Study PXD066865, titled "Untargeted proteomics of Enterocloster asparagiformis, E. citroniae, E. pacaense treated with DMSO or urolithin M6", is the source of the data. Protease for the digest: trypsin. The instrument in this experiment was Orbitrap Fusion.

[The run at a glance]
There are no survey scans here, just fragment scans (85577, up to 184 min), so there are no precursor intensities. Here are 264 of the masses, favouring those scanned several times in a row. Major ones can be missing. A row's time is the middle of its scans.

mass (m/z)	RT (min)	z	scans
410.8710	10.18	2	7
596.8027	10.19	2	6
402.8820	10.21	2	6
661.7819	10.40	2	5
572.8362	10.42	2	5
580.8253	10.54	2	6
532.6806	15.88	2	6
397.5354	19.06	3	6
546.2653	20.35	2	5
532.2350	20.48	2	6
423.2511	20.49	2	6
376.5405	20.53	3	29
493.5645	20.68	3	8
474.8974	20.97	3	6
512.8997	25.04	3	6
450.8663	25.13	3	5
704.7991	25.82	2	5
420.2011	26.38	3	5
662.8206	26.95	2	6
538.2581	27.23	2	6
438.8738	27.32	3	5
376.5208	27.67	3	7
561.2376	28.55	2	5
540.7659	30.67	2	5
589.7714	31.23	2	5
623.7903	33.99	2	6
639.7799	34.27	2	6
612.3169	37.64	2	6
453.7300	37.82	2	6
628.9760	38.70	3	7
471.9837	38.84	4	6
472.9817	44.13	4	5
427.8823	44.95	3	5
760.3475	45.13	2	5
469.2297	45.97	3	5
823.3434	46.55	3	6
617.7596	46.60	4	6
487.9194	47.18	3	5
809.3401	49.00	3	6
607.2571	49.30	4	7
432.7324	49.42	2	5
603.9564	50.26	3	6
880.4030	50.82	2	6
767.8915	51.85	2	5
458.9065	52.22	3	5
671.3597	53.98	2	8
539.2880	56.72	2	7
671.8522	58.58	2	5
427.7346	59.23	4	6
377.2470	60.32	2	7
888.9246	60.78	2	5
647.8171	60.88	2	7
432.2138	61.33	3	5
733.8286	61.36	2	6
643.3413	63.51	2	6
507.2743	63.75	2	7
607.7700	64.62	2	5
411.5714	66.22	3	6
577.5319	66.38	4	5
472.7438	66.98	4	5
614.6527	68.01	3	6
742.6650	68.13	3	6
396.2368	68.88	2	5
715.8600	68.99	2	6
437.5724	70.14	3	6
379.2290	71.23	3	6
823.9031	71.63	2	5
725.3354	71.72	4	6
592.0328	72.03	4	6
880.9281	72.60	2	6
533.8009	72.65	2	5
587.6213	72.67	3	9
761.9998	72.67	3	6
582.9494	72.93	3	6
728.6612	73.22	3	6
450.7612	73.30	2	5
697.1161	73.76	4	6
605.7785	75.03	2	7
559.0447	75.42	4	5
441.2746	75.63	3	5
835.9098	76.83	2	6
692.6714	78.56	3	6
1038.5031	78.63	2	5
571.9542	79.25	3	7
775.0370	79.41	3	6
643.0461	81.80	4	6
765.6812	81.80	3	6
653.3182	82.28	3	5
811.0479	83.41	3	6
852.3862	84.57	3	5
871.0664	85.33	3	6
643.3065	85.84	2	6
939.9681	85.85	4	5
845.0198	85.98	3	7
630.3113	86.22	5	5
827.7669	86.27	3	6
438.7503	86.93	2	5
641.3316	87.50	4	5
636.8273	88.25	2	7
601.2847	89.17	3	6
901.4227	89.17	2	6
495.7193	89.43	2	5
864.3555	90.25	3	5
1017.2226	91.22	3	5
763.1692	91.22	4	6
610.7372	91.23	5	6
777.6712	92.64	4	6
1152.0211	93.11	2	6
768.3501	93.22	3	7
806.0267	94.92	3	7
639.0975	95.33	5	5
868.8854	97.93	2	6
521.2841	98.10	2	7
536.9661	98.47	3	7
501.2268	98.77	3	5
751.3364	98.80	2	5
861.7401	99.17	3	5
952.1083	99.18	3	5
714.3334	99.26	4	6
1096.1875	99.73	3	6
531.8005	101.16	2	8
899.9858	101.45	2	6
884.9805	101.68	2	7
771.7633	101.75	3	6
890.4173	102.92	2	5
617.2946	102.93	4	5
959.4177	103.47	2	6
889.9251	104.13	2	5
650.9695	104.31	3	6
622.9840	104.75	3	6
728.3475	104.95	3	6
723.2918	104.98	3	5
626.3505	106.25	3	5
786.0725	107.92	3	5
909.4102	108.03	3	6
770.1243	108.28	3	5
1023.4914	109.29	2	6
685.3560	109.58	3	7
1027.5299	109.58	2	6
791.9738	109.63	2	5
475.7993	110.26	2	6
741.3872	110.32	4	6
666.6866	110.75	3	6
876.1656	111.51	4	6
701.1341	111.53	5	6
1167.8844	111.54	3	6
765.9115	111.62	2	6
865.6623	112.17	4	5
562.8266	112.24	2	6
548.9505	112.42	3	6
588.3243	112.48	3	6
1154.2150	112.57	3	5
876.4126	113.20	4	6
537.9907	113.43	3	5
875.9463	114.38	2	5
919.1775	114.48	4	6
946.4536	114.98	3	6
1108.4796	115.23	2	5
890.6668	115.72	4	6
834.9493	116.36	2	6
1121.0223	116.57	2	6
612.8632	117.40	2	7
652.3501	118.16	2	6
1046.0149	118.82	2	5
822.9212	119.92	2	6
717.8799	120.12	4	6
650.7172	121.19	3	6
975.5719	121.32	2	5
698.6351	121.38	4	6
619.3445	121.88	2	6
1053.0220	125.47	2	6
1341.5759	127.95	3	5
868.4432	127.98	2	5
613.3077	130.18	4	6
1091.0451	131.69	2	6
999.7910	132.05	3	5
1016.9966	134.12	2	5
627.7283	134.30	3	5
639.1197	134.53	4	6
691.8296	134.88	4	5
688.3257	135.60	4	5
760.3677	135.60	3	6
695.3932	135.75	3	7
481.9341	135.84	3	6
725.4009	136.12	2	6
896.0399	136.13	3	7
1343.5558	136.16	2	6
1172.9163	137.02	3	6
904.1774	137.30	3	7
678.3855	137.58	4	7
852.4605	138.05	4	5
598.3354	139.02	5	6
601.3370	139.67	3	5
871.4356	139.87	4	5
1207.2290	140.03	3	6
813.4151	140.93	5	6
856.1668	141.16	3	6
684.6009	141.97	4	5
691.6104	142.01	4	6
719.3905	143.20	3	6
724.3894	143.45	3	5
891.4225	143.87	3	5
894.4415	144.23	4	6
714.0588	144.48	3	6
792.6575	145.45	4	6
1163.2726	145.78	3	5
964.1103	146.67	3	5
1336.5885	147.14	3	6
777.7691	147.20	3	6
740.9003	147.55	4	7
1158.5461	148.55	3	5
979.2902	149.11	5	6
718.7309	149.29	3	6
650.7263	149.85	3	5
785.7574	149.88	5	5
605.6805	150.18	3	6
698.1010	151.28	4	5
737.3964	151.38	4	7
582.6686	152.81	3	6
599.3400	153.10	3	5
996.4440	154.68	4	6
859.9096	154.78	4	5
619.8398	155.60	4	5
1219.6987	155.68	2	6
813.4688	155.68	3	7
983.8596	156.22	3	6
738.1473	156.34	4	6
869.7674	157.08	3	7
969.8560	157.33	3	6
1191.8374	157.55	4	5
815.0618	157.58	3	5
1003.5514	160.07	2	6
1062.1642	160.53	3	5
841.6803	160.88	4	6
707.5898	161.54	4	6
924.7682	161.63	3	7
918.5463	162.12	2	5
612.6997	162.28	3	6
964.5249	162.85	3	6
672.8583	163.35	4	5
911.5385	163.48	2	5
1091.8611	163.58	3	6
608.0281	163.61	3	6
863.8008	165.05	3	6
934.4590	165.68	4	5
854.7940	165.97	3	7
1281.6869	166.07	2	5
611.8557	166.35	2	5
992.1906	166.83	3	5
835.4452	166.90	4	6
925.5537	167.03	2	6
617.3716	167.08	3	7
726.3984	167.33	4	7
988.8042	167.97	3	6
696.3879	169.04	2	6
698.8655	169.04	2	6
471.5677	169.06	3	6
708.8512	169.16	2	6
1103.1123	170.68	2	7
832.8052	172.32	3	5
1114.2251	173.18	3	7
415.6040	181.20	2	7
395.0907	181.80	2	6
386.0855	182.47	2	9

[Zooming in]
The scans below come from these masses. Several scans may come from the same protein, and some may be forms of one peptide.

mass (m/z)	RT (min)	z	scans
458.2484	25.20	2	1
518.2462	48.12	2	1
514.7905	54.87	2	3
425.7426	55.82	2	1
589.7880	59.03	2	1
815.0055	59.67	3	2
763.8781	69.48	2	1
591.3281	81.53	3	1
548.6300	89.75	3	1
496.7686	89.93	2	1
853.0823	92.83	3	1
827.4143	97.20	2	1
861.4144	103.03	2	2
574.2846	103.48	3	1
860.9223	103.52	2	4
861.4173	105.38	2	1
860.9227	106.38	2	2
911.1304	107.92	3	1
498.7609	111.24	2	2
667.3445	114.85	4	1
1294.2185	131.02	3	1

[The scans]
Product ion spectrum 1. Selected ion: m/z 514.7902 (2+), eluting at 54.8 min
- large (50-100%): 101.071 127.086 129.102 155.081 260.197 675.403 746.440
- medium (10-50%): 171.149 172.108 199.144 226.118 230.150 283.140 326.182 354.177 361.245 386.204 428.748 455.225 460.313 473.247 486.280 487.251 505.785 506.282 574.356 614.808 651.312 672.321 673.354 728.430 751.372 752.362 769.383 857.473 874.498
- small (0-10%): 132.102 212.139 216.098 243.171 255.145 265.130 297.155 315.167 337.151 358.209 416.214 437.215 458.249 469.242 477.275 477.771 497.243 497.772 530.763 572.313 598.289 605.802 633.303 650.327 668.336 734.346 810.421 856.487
Fragment matches: 132.102 is y1 +L; 260.197 is y2 +K; 361.245 is y3 +T; 460.313 is y4 +V; 574.356 is y5 +N; 675.403 is y6 +T; 746.440 is y7 +A; 874.498 is y8 +Q; 486.280 is y9²⁺ +P; 155.081 is b2 +GP; 283.140 is b3 +Q; 354.177 is b4 +A; 455.225 is b5 +T; 668.336 is b7 +NV; 769.383 is b8 +T; 243.171 is y2-NH3; 728.430 is y7-H2O; 856.487 is y8-H2O; 857.473 is y8-NH3; 428.748 is y8-H2O²⁺; 477.275 is y9-H2O²⁺; 477.771 is y9-NH3²⁺; 265.130 is b3-H2O; 337.151 is b4-NH3; 437.215 is b5-H2O; 650.327 is b7-H2O; 651.312 is b7-NH3; 751.372 is b8-H2O; 752.362 is b8-NH3; 127.086 is a2; 255.145 is a3; 326.182 is a4; 505.785 is p-H2O²⁺; 506.282 is p-NH3²⁺; 212.139 is internal TK-H2O; 216.098 is internal TN; 226.118 is internal PQ; 230.150 is internal TK; 297.155 is internal PQA; 315.167 is internal TNV; 386.204 is internal ATNV; 416.214 is internal TNVT; 101.071 is Imm-Q
Potential peptides:
1. GPQATNVTKL (confident, 99%)
From: Cold-shock DNA-binding domain protein (CLOSTASPAR_04399, C0D553, [Clostridium] asparagiforme)

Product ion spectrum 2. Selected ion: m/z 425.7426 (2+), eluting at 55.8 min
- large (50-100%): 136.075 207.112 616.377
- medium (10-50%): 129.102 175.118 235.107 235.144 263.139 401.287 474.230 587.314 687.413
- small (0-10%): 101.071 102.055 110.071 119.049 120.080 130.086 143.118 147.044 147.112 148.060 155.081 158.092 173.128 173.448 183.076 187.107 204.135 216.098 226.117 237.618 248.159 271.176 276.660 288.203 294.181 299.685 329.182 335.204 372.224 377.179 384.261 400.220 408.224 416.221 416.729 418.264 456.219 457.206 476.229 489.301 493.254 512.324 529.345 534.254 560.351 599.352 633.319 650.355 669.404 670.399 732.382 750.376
Fragment matches: 175.118 is y1 +R; 288.203 is y2 +I; 401.287 is y3 +L; 529.345 is y4 +Q; 616.377 is y5 +S; 687.413 is y6 +A; 235.107 is b2 +YA; 158.092 is y1-NH3; 271.176 is y2-NH3; 384.261 is y3-NH3; 512.324 is y4-NH3; 599.352 is y5-NH3; 299.685 is y5-H2O²⁺; 669.404 is y6-H2O; 335.204 is y6-H2O²⁺; 207.112 is a2; 216.098 is internal SQ; 329.182 is internal SQL; 400.220 is internal ASQL; 101.071 is Imm-Q; 136.075 is Imm-Y
Potential peptides:
1. YASQLIR (confident, 99%)
From: Methylenetetrahydrofolate reductase (metF, C0D4X0, [Clostridium] asparagiforme)

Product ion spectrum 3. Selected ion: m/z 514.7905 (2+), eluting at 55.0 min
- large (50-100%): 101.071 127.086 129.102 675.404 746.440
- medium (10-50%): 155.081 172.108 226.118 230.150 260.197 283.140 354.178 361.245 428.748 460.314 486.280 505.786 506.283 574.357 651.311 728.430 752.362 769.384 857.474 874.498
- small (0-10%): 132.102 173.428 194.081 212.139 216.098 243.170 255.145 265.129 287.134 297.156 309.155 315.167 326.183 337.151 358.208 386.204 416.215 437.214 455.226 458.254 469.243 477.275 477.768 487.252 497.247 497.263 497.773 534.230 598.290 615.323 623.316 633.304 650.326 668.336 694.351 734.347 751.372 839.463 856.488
The same precursor as scan 1 and at about the same time. Recurring here: scan 1's y2, y3, y4, y5, y6, y7, y8 and y9²⁺.
Fragment matches: 132.102 is y1 +L; 260.197 is y2 +K; 361.245 is y3 +T; 460.314 is y4 +V; 574.357 is y5 +N; 675.404 is y6 +T; 746.440 is y7 +A; 874.498 is y8 +Q; 486.280 is y9²⁺ +P; 155.081 is b2 +GP; 283.140 is b3 +Q; 354.178 is b4 +A; 455.226 is b5 +T; 668.336 is b7 +NV; 769.384 is b8 +T; 243.170 is y2-NH3; 728.430 is y7-H2O; 856.488 is y8-H2O; 857.474 is y8-NH3; 428.748 is y8-H2O²⁺; 477.275 is y9-H2O²⁺; 477.768 is y9-NH3²⁺; 265.129 is b3-H2O; 337.151 is b4-NH3; 437.214 is b5-H2O; 650.326 is b7-H2O; 651.311 is b7-NH3; 751.372 is b8-H2O; 752.362 is b8-NH3; 127.086 is a2; 255.145 is a3; 326.183 is a4; 505.786 is p-H2O²⁺; 506.283 is p-NH3²⁺; 212.139 is internal TK-H2O; 216.098 is internal TN; 226.118 is internal PQ; 230.150 is internal TK; 287.134 is internal ATN; 297.156 is internal PQA; 315.167 is internal TNV; 386.204 is internal ATNV; 416.215 is internal TNVT; 101.071 is Imm-Q
Potential peptides:
1. GPQATNVTKL (confident, 99%)
From: Cold-shock DNA-binding domain protein (CLOSTASPAR_04399, C0D553, [Clostridium] asparagiforme)

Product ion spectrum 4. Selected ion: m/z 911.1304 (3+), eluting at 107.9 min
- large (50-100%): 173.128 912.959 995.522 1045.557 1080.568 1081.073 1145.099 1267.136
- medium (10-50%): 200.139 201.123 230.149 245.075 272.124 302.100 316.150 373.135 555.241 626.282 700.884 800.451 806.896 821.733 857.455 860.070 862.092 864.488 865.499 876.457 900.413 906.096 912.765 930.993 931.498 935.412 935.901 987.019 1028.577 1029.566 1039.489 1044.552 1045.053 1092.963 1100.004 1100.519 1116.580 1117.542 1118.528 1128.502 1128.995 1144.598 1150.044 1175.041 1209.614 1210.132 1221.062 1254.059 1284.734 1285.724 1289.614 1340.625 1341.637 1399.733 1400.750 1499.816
Fragment matches: 1028.577 is y10; 1284.734 is y13 +GAK; 1399.733 is y14 +N[Deamidated]; 1044.552 is y20²⁺; 201.123 is b2 +SL; 316.150 is b3 +D; 555.241 is b6-H2O; 626.282 is b7-H2O; 173.128 is a2
Potential peptides:
1. SLDEGAAVEFDVVN[Deamidated]GAKGPQATNVTKL (possible, 55%)
From: Cold-shock DNA-binding domain protein (CLOSTASPAR_04399, C0D553, [Clostridium] asparagiforme), if the peptide is right

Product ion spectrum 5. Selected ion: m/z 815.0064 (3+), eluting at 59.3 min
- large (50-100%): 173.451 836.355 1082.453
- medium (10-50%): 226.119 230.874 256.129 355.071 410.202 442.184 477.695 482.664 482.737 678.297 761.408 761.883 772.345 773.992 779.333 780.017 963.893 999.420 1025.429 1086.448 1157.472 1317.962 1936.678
Fragment matches: no assignments
Potential peptides: unknown

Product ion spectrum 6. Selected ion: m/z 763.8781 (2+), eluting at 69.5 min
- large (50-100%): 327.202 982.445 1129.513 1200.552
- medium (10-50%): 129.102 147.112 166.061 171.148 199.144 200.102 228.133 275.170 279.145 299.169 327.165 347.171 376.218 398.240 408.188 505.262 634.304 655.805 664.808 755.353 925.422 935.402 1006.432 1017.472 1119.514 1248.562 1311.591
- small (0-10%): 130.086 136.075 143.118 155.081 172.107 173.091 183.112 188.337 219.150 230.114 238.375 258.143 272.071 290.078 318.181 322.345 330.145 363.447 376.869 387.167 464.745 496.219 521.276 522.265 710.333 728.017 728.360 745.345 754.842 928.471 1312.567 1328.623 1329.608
Fragment matches: 147.112 is y1 +K; 275.170 is y2 +Q; 376.218 is y3 +T; 505.262 is y4 +E; 634.304 is y5 +E; 925.422 is y7 +YQ; 982.445 is y8 +G; 1129.513 is y9 +F; 1200.552 is y10 +A; 664.808 is y11²⁺ +Q; 199.144 is b2 +VV; 327.202 is b3 +Q; 398.240 is b4 +A; 129.102 is y1-H2O; 130.086 is y1-NH3; 258.143 is y2-NH3; 1311.591 is y11-NH3; 655.805 is y11-H2O²⁺; 171.148 is a2; 172.107 is internal QA-CO; 200.102 is internal QA; 228.133 is internal VQ; 230.114 is internal TQ; 299.169 is internal VQA; 347.171 is internal QAF; 496.219 is internal FGYQ; 136.075 is Imm-Y
Potential peptides:
1. VVQAFGYQEETQK (confident, 99%)
From: ABC transporter ATP-binding protein (WMQ36_29865, A0ABV1DFN7, Enterocloster hominis)

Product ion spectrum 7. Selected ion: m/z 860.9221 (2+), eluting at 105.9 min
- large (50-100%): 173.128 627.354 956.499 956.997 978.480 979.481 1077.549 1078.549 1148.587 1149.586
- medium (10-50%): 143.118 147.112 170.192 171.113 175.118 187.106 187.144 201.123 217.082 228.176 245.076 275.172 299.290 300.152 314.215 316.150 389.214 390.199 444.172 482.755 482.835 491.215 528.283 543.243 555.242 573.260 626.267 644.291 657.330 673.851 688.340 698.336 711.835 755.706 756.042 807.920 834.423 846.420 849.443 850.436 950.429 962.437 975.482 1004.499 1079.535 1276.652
Fragment matches: 147.112 is y1 +K; 275.172 is y3 +GA; 389.214 is y4 +N; 849.443 is y8; 978.480 is y9 +E; 1077.549 is y10 +V; 1148.587 is y11 +A; 1276.652 is y13 +GA; 201.123 is b2 +SL; 316.150 is b3 +D; 573.260 is b6 +EGA; 644.291 is b7 +A; 555.242 is b6-H2O; 626.267 is b7-H2O; 173.128 is a2; 300.152 is internal AVE; 491.215 is internal VEFD; 979.481 is y9 M+1; 1078.549 is y10 M+1; 1149.586 is y11 M+1
Potential peptides:
1. SLDEGAAVEFDVVNGAK (confident, 99%)
From: Cold-shock DNA-binding domain protein (CLOSTASPAR_04399, C0D553, [Clostridium] asparagiforme)

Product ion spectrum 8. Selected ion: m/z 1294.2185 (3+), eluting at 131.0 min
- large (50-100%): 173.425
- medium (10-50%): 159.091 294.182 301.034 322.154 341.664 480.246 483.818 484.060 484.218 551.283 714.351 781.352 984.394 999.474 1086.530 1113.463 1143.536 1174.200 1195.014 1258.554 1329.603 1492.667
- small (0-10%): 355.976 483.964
Fragment matches: no assignments
Potential peptides: no reliable match

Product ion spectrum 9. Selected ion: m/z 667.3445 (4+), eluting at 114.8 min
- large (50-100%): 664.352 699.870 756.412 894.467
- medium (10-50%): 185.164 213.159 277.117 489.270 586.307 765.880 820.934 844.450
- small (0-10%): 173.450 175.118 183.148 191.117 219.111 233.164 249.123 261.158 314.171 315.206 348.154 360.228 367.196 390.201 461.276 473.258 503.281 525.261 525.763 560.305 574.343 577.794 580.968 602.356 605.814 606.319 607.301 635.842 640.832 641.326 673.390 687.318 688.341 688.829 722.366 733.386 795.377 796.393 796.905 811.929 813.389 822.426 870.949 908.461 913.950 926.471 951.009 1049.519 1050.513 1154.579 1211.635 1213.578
Fragment matches: 175.118 is y1 +R; 844.450 is y8; 640.832 is y12²⁺; 722.366 is y13²⁺ +Y; 765.880 is y14²⁺ +S; 822.426 is y15²⁺ +L; 870.949 is y16²⁺ +P; 580.968 is y16³⁺; 219.111 is b2 +AF; 813.389 is b7; 926.471 is b8 +L; 795.377 is b7-H2O; 908.461 is b8-H2O; 191.117 is a2
Potential peptides:
1. AFNHLETLPLSYIDAHPSGDIISR (probable, 90%)
From: ABC transporter ATP-binding protein (WMQ36_29865, A0ABV1DFN7, Enterocloster hominis)
Likely interfering peptide: VLFEIAGVPEETAREALR, charge 3, m/z 667.36; its peaks: 213.159 is b2; 360.228 is b3; 489.270 is b4; 602.356 is b5; 673.390 is b6

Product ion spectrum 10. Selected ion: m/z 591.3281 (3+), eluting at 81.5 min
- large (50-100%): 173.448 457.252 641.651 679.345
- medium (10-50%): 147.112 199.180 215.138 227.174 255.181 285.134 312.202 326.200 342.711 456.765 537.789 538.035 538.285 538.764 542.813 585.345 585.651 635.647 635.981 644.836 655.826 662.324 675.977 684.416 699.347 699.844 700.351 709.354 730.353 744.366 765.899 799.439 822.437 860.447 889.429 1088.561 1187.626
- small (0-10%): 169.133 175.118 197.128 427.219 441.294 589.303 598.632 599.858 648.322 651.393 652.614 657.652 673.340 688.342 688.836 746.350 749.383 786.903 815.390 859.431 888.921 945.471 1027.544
Fragment matches: 175.118 is y1 +R; 457.252 is y4 +PGQ; 585.345 is y5 +K; 684.416 is y6 +V; 342.711 is y6²⁺; 799.439 is y7 +D; 456.765 is y8²⁺ +L; 1027.544 is y9 +D; 644.836 is y11²⁺ +NF; 709.354 is y12²⁺ +E; 765.899 is y13²⁺ +I; 822.437 is y14²⁺ +L; 860.447 is b7; 1088.561 is b9 +LD; 1187.626 is b10 +V; 700.351 is y12-H2O²⁺; 169.133 is b3-H2O²⁺; 585.651 is p-NH3³⁺
Potential peptides:
1. KLIENFDLDVKPGQR (confident, 99%)
From: ABC transporter ATP-binding protein (WMQ36_29865, A0ABV1DFN7, Enterocloster hominis)

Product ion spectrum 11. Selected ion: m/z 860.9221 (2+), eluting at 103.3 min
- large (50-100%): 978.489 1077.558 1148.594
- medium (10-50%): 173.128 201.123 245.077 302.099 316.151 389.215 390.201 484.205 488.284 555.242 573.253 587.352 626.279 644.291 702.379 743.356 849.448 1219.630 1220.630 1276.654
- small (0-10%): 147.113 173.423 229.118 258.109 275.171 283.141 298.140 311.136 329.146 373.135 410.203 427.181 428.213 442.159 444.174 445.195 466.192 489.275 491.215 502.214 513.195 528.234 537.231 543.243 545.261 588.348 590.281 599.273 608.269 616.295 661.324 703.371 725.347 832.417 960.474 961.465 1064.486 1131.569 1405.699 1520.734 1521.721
The same precursor as scan 7, but 3 min earlier. Recurring here: scan 7's y1, y3, y4, y8, y9, y10, y11 and y13.
Fragment matches: 147.113 is y1 +K; 275.171 is y3 +GA; 389.215 is y4 +N; 488.284 is y5 +V; 587.352 is y6 +V; 702.379 is y7 +D; 849.448 is y8 +F; 978.489 is y9 +E; 1077.558 is y10 +V; 1148.594 is y11 +A; 1219.630 is y12 +A; 1276.654 is y13 +G; 1405.699 is y14 +E; 1520.734 is y15 +D; 201.123 is b2 +SL; 316.151 is b3 +D; 445.195 is b4 +E; 502.214 is b5 +G; 573.253 is b6 +A; 644.291 is b7 +A; 743.356 is b8 +V; 832.417 is y8-NH3; 960.474 is y9-H2O; 961.465 is y9-NH3; 1131.569 is y11-NH3; 298.140 is b3-H2O; 427.181 is b4-H2O; 484.205 is b5-H2O; 555.242 is b6-H2O; 626.279 is b7-H2O; 725.347 is b8-H2O; 173.128 is a2; 545.261 is a6; 616.295 is a7; 229.118 is internal LD; 245.077 is internal DE; 258.109 is internal EGA; 302.099 is internal DEG; 329.146 is internal EGAA; 373.135 is internal DEGA; 428.213 is internal DVVN; 491.215 is internal VEFD; 1220.630 is y12 M+1
Potential peptides:
1. SLDEGAAVEFDVVNGAK (confident, 99%)
From: Cold-shock DNA-binding domain protein (CLOSTASPAR_04399, C0D553, [Clostridium] asparagiforme)

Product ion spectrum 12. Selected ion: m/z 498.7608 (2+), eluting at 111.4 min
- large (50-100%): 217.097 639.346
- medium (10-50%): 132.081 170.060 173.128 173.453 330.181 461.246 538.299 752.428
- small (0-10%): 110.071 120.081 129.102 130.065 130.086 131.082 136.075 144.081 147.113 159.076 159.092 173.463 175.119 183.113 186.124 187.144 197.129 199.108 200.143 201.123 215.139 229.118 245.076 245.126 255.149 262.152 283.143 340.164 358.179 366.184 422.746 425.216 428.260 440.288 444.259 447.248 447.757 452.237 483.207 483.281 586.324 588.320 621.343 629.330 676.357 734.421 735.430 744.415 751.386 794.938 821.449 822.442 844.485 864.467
Fragment matches: no assignments
Potential peptides: no reliable match

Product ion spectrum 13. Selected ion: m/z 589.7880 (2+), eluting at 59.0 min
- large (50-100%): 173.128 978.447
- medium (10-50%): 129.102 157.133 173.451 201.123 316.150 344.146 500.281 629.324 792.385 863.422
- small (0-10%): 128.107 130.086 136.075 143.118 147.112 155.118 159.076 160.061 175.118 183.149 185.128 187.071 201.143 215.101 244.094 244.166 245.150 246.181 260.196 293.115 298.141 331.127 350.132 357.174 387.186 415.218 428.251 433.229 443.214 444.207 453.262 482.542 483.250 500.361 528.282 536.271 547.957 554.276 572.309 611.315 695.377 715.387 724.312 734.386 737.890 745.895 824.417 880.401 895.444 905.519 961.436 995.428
Fragment matches: 175.118 is y1 +R; 500.281 is y4 +PVE; 629.324 is y5 +E; 792.385 is y6 +Y; 863.422 is y7 +A; 978.447 is y8 +D; 201.123 is b2 +TV; 316.150 is b3 +D; 387.186 is b4 +A; 483.250 is y4-NH3; 611.315 is y5-H2O; 298.141 is b3-H2O; 173.128 is a2; 159.076 is internal DA-CO; 187.071 is internal DA; 215.101 is internal VD; 293.115 is internal YE; 350.132 is internal DAY; 136.075 is Imm-Y
Potential peptides:
1. TVDAYEPVER (confident, 99%)
From: Methylenetetrahydrofolate reductase (metF, C0D4X0, [Clostridium] asparagiforme)
Likely interfering peptide: AIDGVYDSDPK, charge 2, m/z 590.28; its peaks: 147.112 is y1; 185.128 is b2; 244.166 is y2; 357.174 is b4; 724.312 is y6; 880.401 is y8; 995.428 is y9

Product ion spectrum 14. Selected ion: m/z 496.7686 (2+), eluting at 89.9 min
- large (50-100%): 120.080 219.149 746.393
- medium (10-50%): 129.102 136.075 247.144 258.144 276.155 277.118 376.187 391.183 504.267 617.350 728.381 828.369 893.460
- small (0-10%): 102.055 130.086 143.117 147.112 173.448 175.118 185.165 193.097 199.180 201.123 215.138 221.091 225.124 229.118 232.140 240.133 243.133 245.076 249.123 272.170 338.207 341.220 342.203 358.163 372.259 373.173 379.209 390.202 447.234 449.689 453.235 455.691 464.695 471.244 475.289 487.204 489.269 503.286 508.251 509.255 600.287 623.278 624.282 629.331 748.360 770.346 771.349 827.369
Fragment matches: 147.112 is y1 +K; 276.155 is y2 +E; 391.183 is y3 +D; 504.267 is y4 +I; 617.350 is y5 +L; 746.393 is y6 +E; 893.460 is y7 +F; 447.234 is y7²⁺; 247.144 is b2 +VF; 376.187 is b3 +E; 489.269 is b4 +L; 129.102 is y1-H2O; 130.086 is y1-NH3; 258.144 is y2-H2O; 373.173 is y3-H2O; 728.381 is y6-H2O; 219.149 is a2; 201.123 is internal ID-CO; 215.138 is internal EL-CO; 225.124 is internal EL-H2O; 229.118 is internal ID; 243.133 is internal EL; 245.076 is internal DE; 249.123 is internal FE-CO; 277.118 is internal FE; 342.203 is internal LID; 358.163 is internal IDE; 390.202 is internal FEL; 471.244 is internal ELID; 503.286 is internal FELI; 102.055 is Imm-E; 120.080 is Imm-F
Potential peptides:
1. VFELIDEK (confident, 99%)
From: ABC transporter ATP-binding protein (WMQ36_29865, A0ABV1DFN7, Enterocloster hominis)
Likely interfering peptide: YGFDEFGR, charge 2, m/z 495.72; its peaks: 175.118 is y1; 221.091 is b2; 232.140 is y2; 379.209 is y3; 508.251 is y4; 623.278 is y5; 770.346 is y6; 827.369 is y7

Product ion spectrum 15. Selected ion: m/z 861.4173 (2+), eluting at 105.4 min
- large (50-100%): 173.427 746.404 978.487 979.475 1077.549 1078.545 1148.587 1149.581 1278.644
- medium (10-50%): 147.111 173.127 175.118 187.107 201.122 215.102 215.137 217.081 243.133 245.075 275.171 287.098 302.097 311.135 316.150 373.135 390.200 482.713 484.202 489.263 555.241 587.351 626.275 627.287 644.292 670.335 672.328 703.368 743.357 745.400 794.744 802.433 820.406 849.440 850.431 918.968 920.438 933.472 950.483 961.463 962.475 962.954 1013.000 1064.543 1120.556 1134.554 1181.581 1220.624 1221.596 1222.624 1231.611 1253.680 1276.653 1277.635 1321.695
Relative to scan 7, the neutral mass is about 0.99 Da heavier. Shared peaks include that scan's b2, b3, b7, y1 and y3. Moved by the same mass: scan 7's y4 to 390.200, y8 to 850.431, y9 to 979.475, y10 to 1078.545, y11 to 1149.581.
Fragment matches: 147.111 is y1 +K; 275.171 is y3 +GA; 390.200 is y4 +N[Deamidated]; 489.263 is y5 +V; 703.368 is y7 +DV; 850.431 is y8 +F; 979.475 is y9 +E; 1078.545 is y10 +V; 1149.581 is y11 +A; 1220.624 is y12 +A; 1277.635 is y13 +G; 201.122 is b2 +SL; 316.150 is b3 +D; 644.292 is b7; 743.357 is b8 +V; 961.463 is y9-H2O; 484.202 is b5-H2O; 555.241 is b6-H2O; 626.275 is b7-H2O; 173.127 is a2; 302.097 is internal DEG; 373.135 is internal DEGA; 962.475 is y9-H2O M+1
Potential peptides:
1. SLDEGAAVEFDVVN[Deamidated]GAK (confident, 99%)
From: Cold-shock DNA-binding domain protein (CLOSTASPAR_04399, C0D553, [Clostridium] asparagiforme)

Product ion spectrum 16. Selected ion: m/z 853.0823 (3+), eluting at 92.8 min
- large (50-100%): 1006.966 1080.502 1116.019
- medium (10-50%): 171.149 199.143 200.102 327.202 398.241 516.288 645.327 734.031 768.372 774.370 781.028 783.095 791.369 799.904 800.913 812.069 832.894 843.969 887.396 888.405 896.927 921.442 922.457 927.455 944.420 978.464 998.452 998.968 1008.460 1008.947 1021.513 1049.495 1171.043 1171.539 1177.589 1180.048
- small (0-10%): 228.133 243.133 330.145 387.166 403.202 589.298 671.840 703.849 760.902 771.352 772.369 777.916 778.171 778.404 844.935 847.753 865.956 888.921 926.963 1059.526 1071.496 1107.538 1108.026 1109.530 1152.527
Against scan 6, this peptide measures about 1030.48 Da heavier. The peaks in common include that scan's b2, b3 and b4. Moved by the same mass, divided by the ion's charge: that scan's y1 to 1177.589 (y9 here), y11²⁺ to 1180.048 (y19²⁺ here).
Fragment matches: 403.202 is y3 +NNR; 516.288 is y4 +I; 645.327 is y5 +E; 774.370 is y6 +E; 921.442 is y7 +F; 1049.495 is y8 +Q; 1177.589 is y9 +K; 589.298 is y9²⁺; 703.849 is y11²⁺ +TQ; 768.372 is y12²⁺ +E; 832.894 is y13²⁺ +E; 896.927 is y14²⁺ +Q; 978.464 is y15²⁺ +Y; 1006.966 is y16²⁺ +G; 1080.502 is y17²⁺ +F; 1116.019 is y18²⁺ +A; 1180.048 is y19²⁺ +Q; 199.143 is b2 +VV; 327.202 is b3 +Q; 398.241 is b4 +A; 888.405 is y14-NH3²⁺; 998.452 is y16-NH3²⁺; 1071.496 is y17-H2O²⁺; 1171.043 is y19-H2O²⁺; 1171.539 is y19-NH3²⁺; 171.149 is a2; 200.102 is internal QA; 228.133 is internal VQ; 243.133 is internal EI
Potential peptides:
1. VVQAFGYQEETQKQFEEINNR (confident, 99%)
From: ABC transporter ATP-binding protein (WMQ36_29865, A0ABV1DFN7, Enterocloster hominis)

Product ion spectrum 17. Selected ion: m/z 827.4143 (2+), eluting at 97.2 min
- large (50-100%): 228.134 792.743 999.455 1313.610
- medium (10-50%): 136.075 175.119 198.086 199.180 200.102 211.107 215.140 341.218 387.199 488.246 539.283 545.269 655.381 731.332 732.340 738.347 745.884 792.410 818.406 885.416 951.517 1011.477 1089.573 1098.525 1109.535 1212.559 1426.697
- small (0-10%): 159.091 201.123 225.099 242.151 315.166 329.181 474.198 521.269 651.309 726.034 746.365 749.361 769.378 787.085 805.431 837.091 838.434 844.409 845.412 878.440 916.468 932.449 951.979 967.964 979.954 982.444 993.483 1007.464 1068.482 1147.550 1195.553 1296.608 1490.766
Fragment matches: 175.119 is y1 +R; 387.199 is y3 +PD; 488.246 is y4 +T; 651.309 is y5 +Y; 738.347 is y6 +S; 885.416 is y7 +F; 999.455 is y8 +N; 1098.525 is y9 +V; 1212.559 is y10 +N; 1313.610 is y11 +T; 1426.697 is y12 +L; 228.134 is b2 +VQ; 341.218 is b3 +L; 655.381 is b6 +TNV; 1195.553 is y10-NH3; 211.107 is b2-NH3; 539.283 is b5-NH3; 818.406 is p-H2O²⁺; 215.140 is internal LT; 242.151 is internal QL; 315.166 is internal TNV; 329.181 is internal LTN; 136.075 is Imm-Y
Potential peptides:
1. VQLTNVNFSYTPDR (confident, 99%)
From: ABC transporter ATP-binding protein (WMQ36_29865, A0ABV1DFN7, Enterocloster hominis)

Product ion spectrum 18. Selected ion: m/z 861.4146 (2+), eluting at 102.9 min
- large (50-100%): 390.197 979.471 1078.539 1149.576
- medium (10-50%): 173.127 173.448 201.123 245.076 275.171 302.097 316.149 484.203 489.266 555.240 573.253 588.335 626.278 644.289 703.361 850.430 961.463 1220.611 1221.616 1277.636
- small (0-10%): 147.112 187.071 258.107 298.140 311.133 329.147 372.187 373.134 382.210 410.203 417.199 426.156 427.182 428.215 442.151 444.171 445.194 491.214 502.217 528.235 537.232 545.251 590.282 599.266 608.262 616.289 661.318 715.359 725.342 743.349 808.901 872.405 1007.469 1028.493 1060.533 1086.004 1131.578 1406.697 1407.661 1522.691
Same precursor as scan 15, but 2 min earlier. Recurring here: scan 15's y5, y7, y8, y9, y10, y11, y12 and y13.
Fragment matches: 147.112 is y1 +K; 275.171 is y3 +GA; 390.197 is y4 +N[Deamidated]; 489.266 is y5 +V; 588.335 is y6 +V; 703.361 is y7 +D; 850.430 is y8 +F; 979.471 is y9 +E; 1078.539 is y10 +V; 1149.576 is y11 +A; 1220.611 is y12 +A; 1277.636 is y13 +G; 201.123 is b2 +SL; 316.149 is b3 +D; 445.194 is b4 +E; 502.217 is b5 +G; 573.253 is b6 +A; 644.289 is b7 +A; 743.349 is b8 +V; 872.405 is b9 +E; 372.187 is y4-H2O; 961.463 is y9-H2O; 1060.533 is y10-H2O; 298.140 is b3-H2O; 427.182 is b4-H2O; 484.203 is b5-H2O; 555.240 is b6-H2O; 626.278 is b7-H2O; 725.342 is b8-H2O; 173.127 is a2; 417.199 is a4; 616.289 is a7; 715.359 is a8; 187.071 is internal EG; 245.076 is internal DE; 258.107 is internal EGA; 302.097 is internal DEG; 329.147 is internal EGAA; 373.134 is internal DEGA; 491.214 is internal VEFD; 1221.616 is y12 M+1
Potential peptides:
1. SLDEGAAVEFDVVN[Deamidated]GAK (confident, 99%)
From: Cold-shock DNA-binding domain protein (CLOSTASPAR_04399, C0D553, [Clostridium] asparagiforme)

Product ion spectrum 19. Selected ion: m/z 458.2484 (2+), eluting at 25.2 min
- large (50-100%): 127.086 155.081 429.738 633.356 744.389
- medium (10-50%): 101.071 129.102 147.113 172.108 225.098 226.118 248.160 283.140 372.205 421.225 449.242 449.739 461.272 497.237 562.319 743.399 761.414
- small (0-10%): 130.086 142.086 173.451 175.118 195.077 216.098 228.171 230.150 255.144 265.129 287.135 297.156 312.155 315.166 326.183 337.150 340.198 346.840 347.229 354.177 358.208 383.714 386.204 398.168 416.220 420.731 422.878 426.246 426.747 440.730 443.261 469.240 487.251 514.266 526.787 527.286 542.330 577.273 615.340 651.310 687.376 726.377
Against scan 1, the neutral mass is about 113.08 Da lighter. The peaks in common include that scan's b2, b3 and b4. Shifted by that mass: scan 1's y2 to 147.113 (y1 here), y3 to 248.160 (y2 here), y4 to 347.229 (y3 here), y5 to 461.272 (y4 here), y6 to 562.319 (y5 here).
Fragment matches: 147.113 is y1 +K; 248.160 is y2 +T; 347.229 is y3 +V; 461.272 is y4 +N; 562.319 is y5 +T; 633.356 is y6 +A; 761.414 is y7 +Q; 429.738 is y8²⁺ +P; 155.081 is b2 +GP; 283.140 is b3 +Q; 354.177 is b4 +A; 129.102 is y1-H2O; 130.086 is y1-NH3; 230.150 is y2-H2O; 443.261 is y4-H2O; 615.340 is y6-H2O; 743.399 is y7-H2O; 744.389 is y7-NH3; 372.205 is y7-H2O²⁺; 420.731 is y8-H2O²⁺; 421.225 is y8-NH3²⁺; 265.129 is b3-H2O; 337.150 is b4-NH3; 651.310 is b7-NH3; 127.086 is a2; 255.144 is a3; 326.183 is a4; 449.242 is p-H2O²⁺; 449.739 is p-NH3²⁺; 216.098 is internal TN; 226.118 is internal PQ; 287.135 is internal ATN; 297.156 is internal PQA; 315.166 is internal TNV; 386.204 is internal ATNV; 101.071 is Imm-Q
Potential peptides:
1. GPQATNVTK (confident, 99%)
From: Cold-shock DNA-binding domain protein (CLOSTASPAR_04399, C0D553, [Clostridium] asparagiforme)

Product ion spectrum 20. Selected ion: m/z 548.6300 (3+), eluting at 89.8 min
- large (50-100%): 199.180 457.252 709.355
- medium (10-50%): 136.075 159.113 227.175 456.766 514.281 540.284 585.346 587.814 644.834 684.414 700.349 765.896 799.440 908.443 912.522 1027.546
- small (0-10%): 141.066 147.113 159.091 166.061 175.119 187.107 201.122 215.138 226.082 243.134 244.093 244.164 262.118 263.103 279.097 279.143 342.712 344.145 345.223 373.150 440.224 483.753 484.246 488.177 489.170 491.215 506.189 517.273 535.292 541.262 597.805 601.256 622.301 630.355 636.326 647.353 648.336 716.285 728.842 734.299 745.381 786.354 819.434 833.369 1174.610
Against scan 10, this peptide measures about 128.09 Da lighter. Recurring here: that scan's y6, y6²⁺, y7, y8²⁺, y9, y11²⁺, y12²⁺ and y13²⁺.
Fragment matches: 175.119 is y1 +R; 457.252 is y4 +PGQ; 585.346 is y5 +K; 684.414 is y6 +V; 342.712 is y6²⁺; 799.440 is y7 +D; 912.522 is y8 +L; 456.766 is y8²⁺; 1027.546 is y9 +D; 514.281 is y9²⁺; 1174.610 is y10 +F; 587.814 is y10²⁺; 644.834 is y11²⁺ +N; 709.355 is y12²⁺ +E; 765.896 is y13²⁺ +I; 227.175 is b2 +LI; 440.224 is y4-NH3; 636.326 is y11-NH3²⁺; 700.349 is y12-H2O²⁺; 199.180 is a2; 215.138 is internal IE-CO; 226.082 is internal EN-H2O; 243.134 is internal IE; 244.093 is internal EN; 262.118 is internal NF; 263.103 is internal FD; 344.145 is internal DLD; 491.215 is internal FDLD; 506.189 is internal ENFD
Potential peptides:
1. LIENFDLDVKPGQR (confident, 99%)
From: ABC transporter ATP-binding protein (WMQ36_29865, A0ABV1DFN7, Enterocloster hominis)

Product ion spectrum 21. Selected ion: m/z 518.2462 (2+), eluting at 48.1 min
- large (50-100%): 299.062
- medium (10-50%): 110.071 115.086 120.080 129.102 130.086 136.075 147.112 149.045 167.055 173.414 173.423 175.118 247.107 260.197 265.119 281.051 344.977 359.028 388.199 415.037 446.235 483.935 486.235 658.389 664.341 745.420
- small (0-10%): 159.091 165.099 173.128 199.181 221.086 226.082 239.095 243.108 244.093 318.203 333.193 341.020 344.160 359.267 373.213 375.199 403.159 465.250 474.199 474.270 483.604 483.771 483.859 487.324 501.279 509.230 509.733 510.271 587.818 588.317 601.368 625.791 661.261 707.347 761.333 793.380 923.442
Fragment matches: 175.118 is y1 +R; 375.199 is y3 +AE; 446.235 is y4 +A; 664.341 is y6 +FA; 793.380 is y7 +E; 243.108 is b3 +AGN; 226.082 is b3-NH3; 509.733 is p-NH3²⁺; 120.080 is Imm-F
Potential peptides:
1. AGNEFAAAER (likely, 80%)
From: RecF/RecN/SMC N-terminal domain protein (CLOSTASPAR_03869, C0D3M8, [Clostridium] asparagiforme), if the peptide is right

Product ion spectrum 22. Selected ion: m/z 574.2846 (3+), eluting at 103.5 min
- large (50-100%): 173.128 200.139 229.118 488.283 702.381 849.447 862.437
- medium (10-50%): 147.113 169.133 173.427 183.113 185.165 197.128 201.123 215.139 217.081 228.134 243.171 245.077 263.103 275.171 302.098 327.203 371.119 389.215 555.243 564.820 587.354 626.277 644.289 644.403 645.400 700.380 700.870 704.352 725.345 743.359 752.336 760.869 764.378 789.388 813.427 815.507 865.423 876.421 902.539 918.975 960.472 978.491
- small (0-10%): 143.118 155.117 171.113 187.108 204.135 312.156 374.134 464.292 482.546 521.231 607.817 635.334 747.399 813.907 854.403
Same neutral mass as scan 7, at another charge, but 2 min earlier. Shared peaks include scan 7's b2, b7, y1, y3, y4, y8 and y9.
Fragment matches: 147.113 is y1 +K; 275.171 is y3 +GA; 389.215 is y4 +N; 488.283 is y5 +V; 587.354 is y6 +V; 702.381 is y7 +D; 849.447 is y8 +F; 978.491 is y9 +E; 760.869 is y15²⁺; 201.123 is b2 +SL; 644.289 is b7; 743.359 is b8 +V; 200.139 is y2-H2O; 960.472 is y9-H2O; 183.113 is b2-H2O; 555.243 is b6-H2O; 626.277 is b7-H2O; 725.345 is b8-H2O; 173.128 is a2; 302.098 is internal DEG
Potential peptides:
1. SLDEGAAVEFDVVNGAK (confident, 99%)
From: Cold-shock DNA-binding domain protein (CLOSTASPAR_04399, C0D553, [Clostridium] asparagiforme)

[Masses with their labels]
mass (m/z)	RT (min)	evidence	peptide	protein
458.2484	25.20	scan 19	GPQATNVTK	Cold-shock DNA-binding domain protein (C0D553)
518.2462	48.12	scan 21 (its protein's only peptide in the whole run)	AGNEFAAAER (uncertain)	RecF/RecN/SMC N-terminal domain protein (C0D3M8), if the peptide is right (rests on one peptide)
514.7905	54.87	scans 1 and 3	GPQATNVTKL	Cold-shock DNA-binding domain protein (C0D553)
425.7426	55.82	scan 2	YASQLIR	metF
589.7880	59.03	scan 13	TVDAYEPVER	metF
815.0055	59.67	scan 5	unlabelled	-
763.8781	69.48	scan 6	VVQAFGYQEETQK	ABC transporter ATP-binding protein (A0ABV1DFN7)
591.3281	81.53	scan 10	KLIENFDLDVKPGQR	ABC transporter ATP-binding protein (A0ABV1DFN7)
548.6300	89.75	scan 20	LIENFDLDVKPGQR	ABC transporter ATP-binding protein (A0ABV1DFN7)
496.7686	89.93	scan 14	VFELIDEK	ABC transporter ATP-binding protein (A0ABV1DFN7)
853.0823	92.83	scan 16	VVQAFGYQEETQKQFEEINNR	ABC transporter ATP-binding protein (A0ABV1DFN7)
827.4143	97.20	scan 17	VQLTNVNFSYTPDR	ABC transporter ATP-binding protein (A0ABV1DFN7)
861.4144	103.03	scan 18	SLDEGAAVEFDVVN[Deamidated]GAK	Cold-shock DNA-binding domain protein (C0D553)
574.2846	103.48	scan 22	SLDEGAAVEFDVVNGAK	Cold-shock DNA-binding domain protein (C0D553)
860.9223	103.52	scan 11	SLDEGAAVEFDVVNGAK	Cold-shock DNA-binding domain protein (C0D553)
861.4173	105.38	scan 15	SLDEGAAVEFDVVN[Deamidated]GAK	Cold-shock DNA-binding domain protein (C0D553)
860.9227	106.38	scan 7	SLDEGAAVEFDVVNGAK	Cold-shock DNA-binding domain protein (C0D553)
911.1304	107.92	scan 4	SLDEGAAVEFDVVN[Deamidated]GAKGPQATNVTKL (uncertain)	Cold-shock DNA-binding domain protein (C0D553), if the peptide is right
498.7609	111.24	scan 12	unlabelled	-
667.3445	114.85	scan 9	AFNHLETLPLSYIDAHPSGDIISR	ABC transporter ATP-binding protein (A0ABV1DFN7)
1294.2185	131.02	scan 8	unlabelled	-

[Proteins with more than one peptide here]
- Scans 1, 3, 7, 11, 15, 18, 19 and 22: 3 peptides of Cold-shock DNA-binding domain protein (CLOSTASPAR_04399, C0D553, [Clostridium] asparagiforme). These scans cover residues 39-65 of its 65 residues. Scan 4 may belong here too.
- Scans 2 and 13: 2 peptides of Methylenetetrahydrofolate reductase (metF, C0D4X0, [Clostridium] asparagiforme). These scans cover residues 23-32 and 121-127 of its 284 residues.
- Scans 6, 9, 10, 14, 16, 17 and 20: 7 peptides of ABC transporter ATP-binding protein (WMQ36_29865, A0ABV1DFN7, Enterocloster hominis). These scans cover residues 113-136, 225-245, 327-334 and 353-381 of its 391 residues.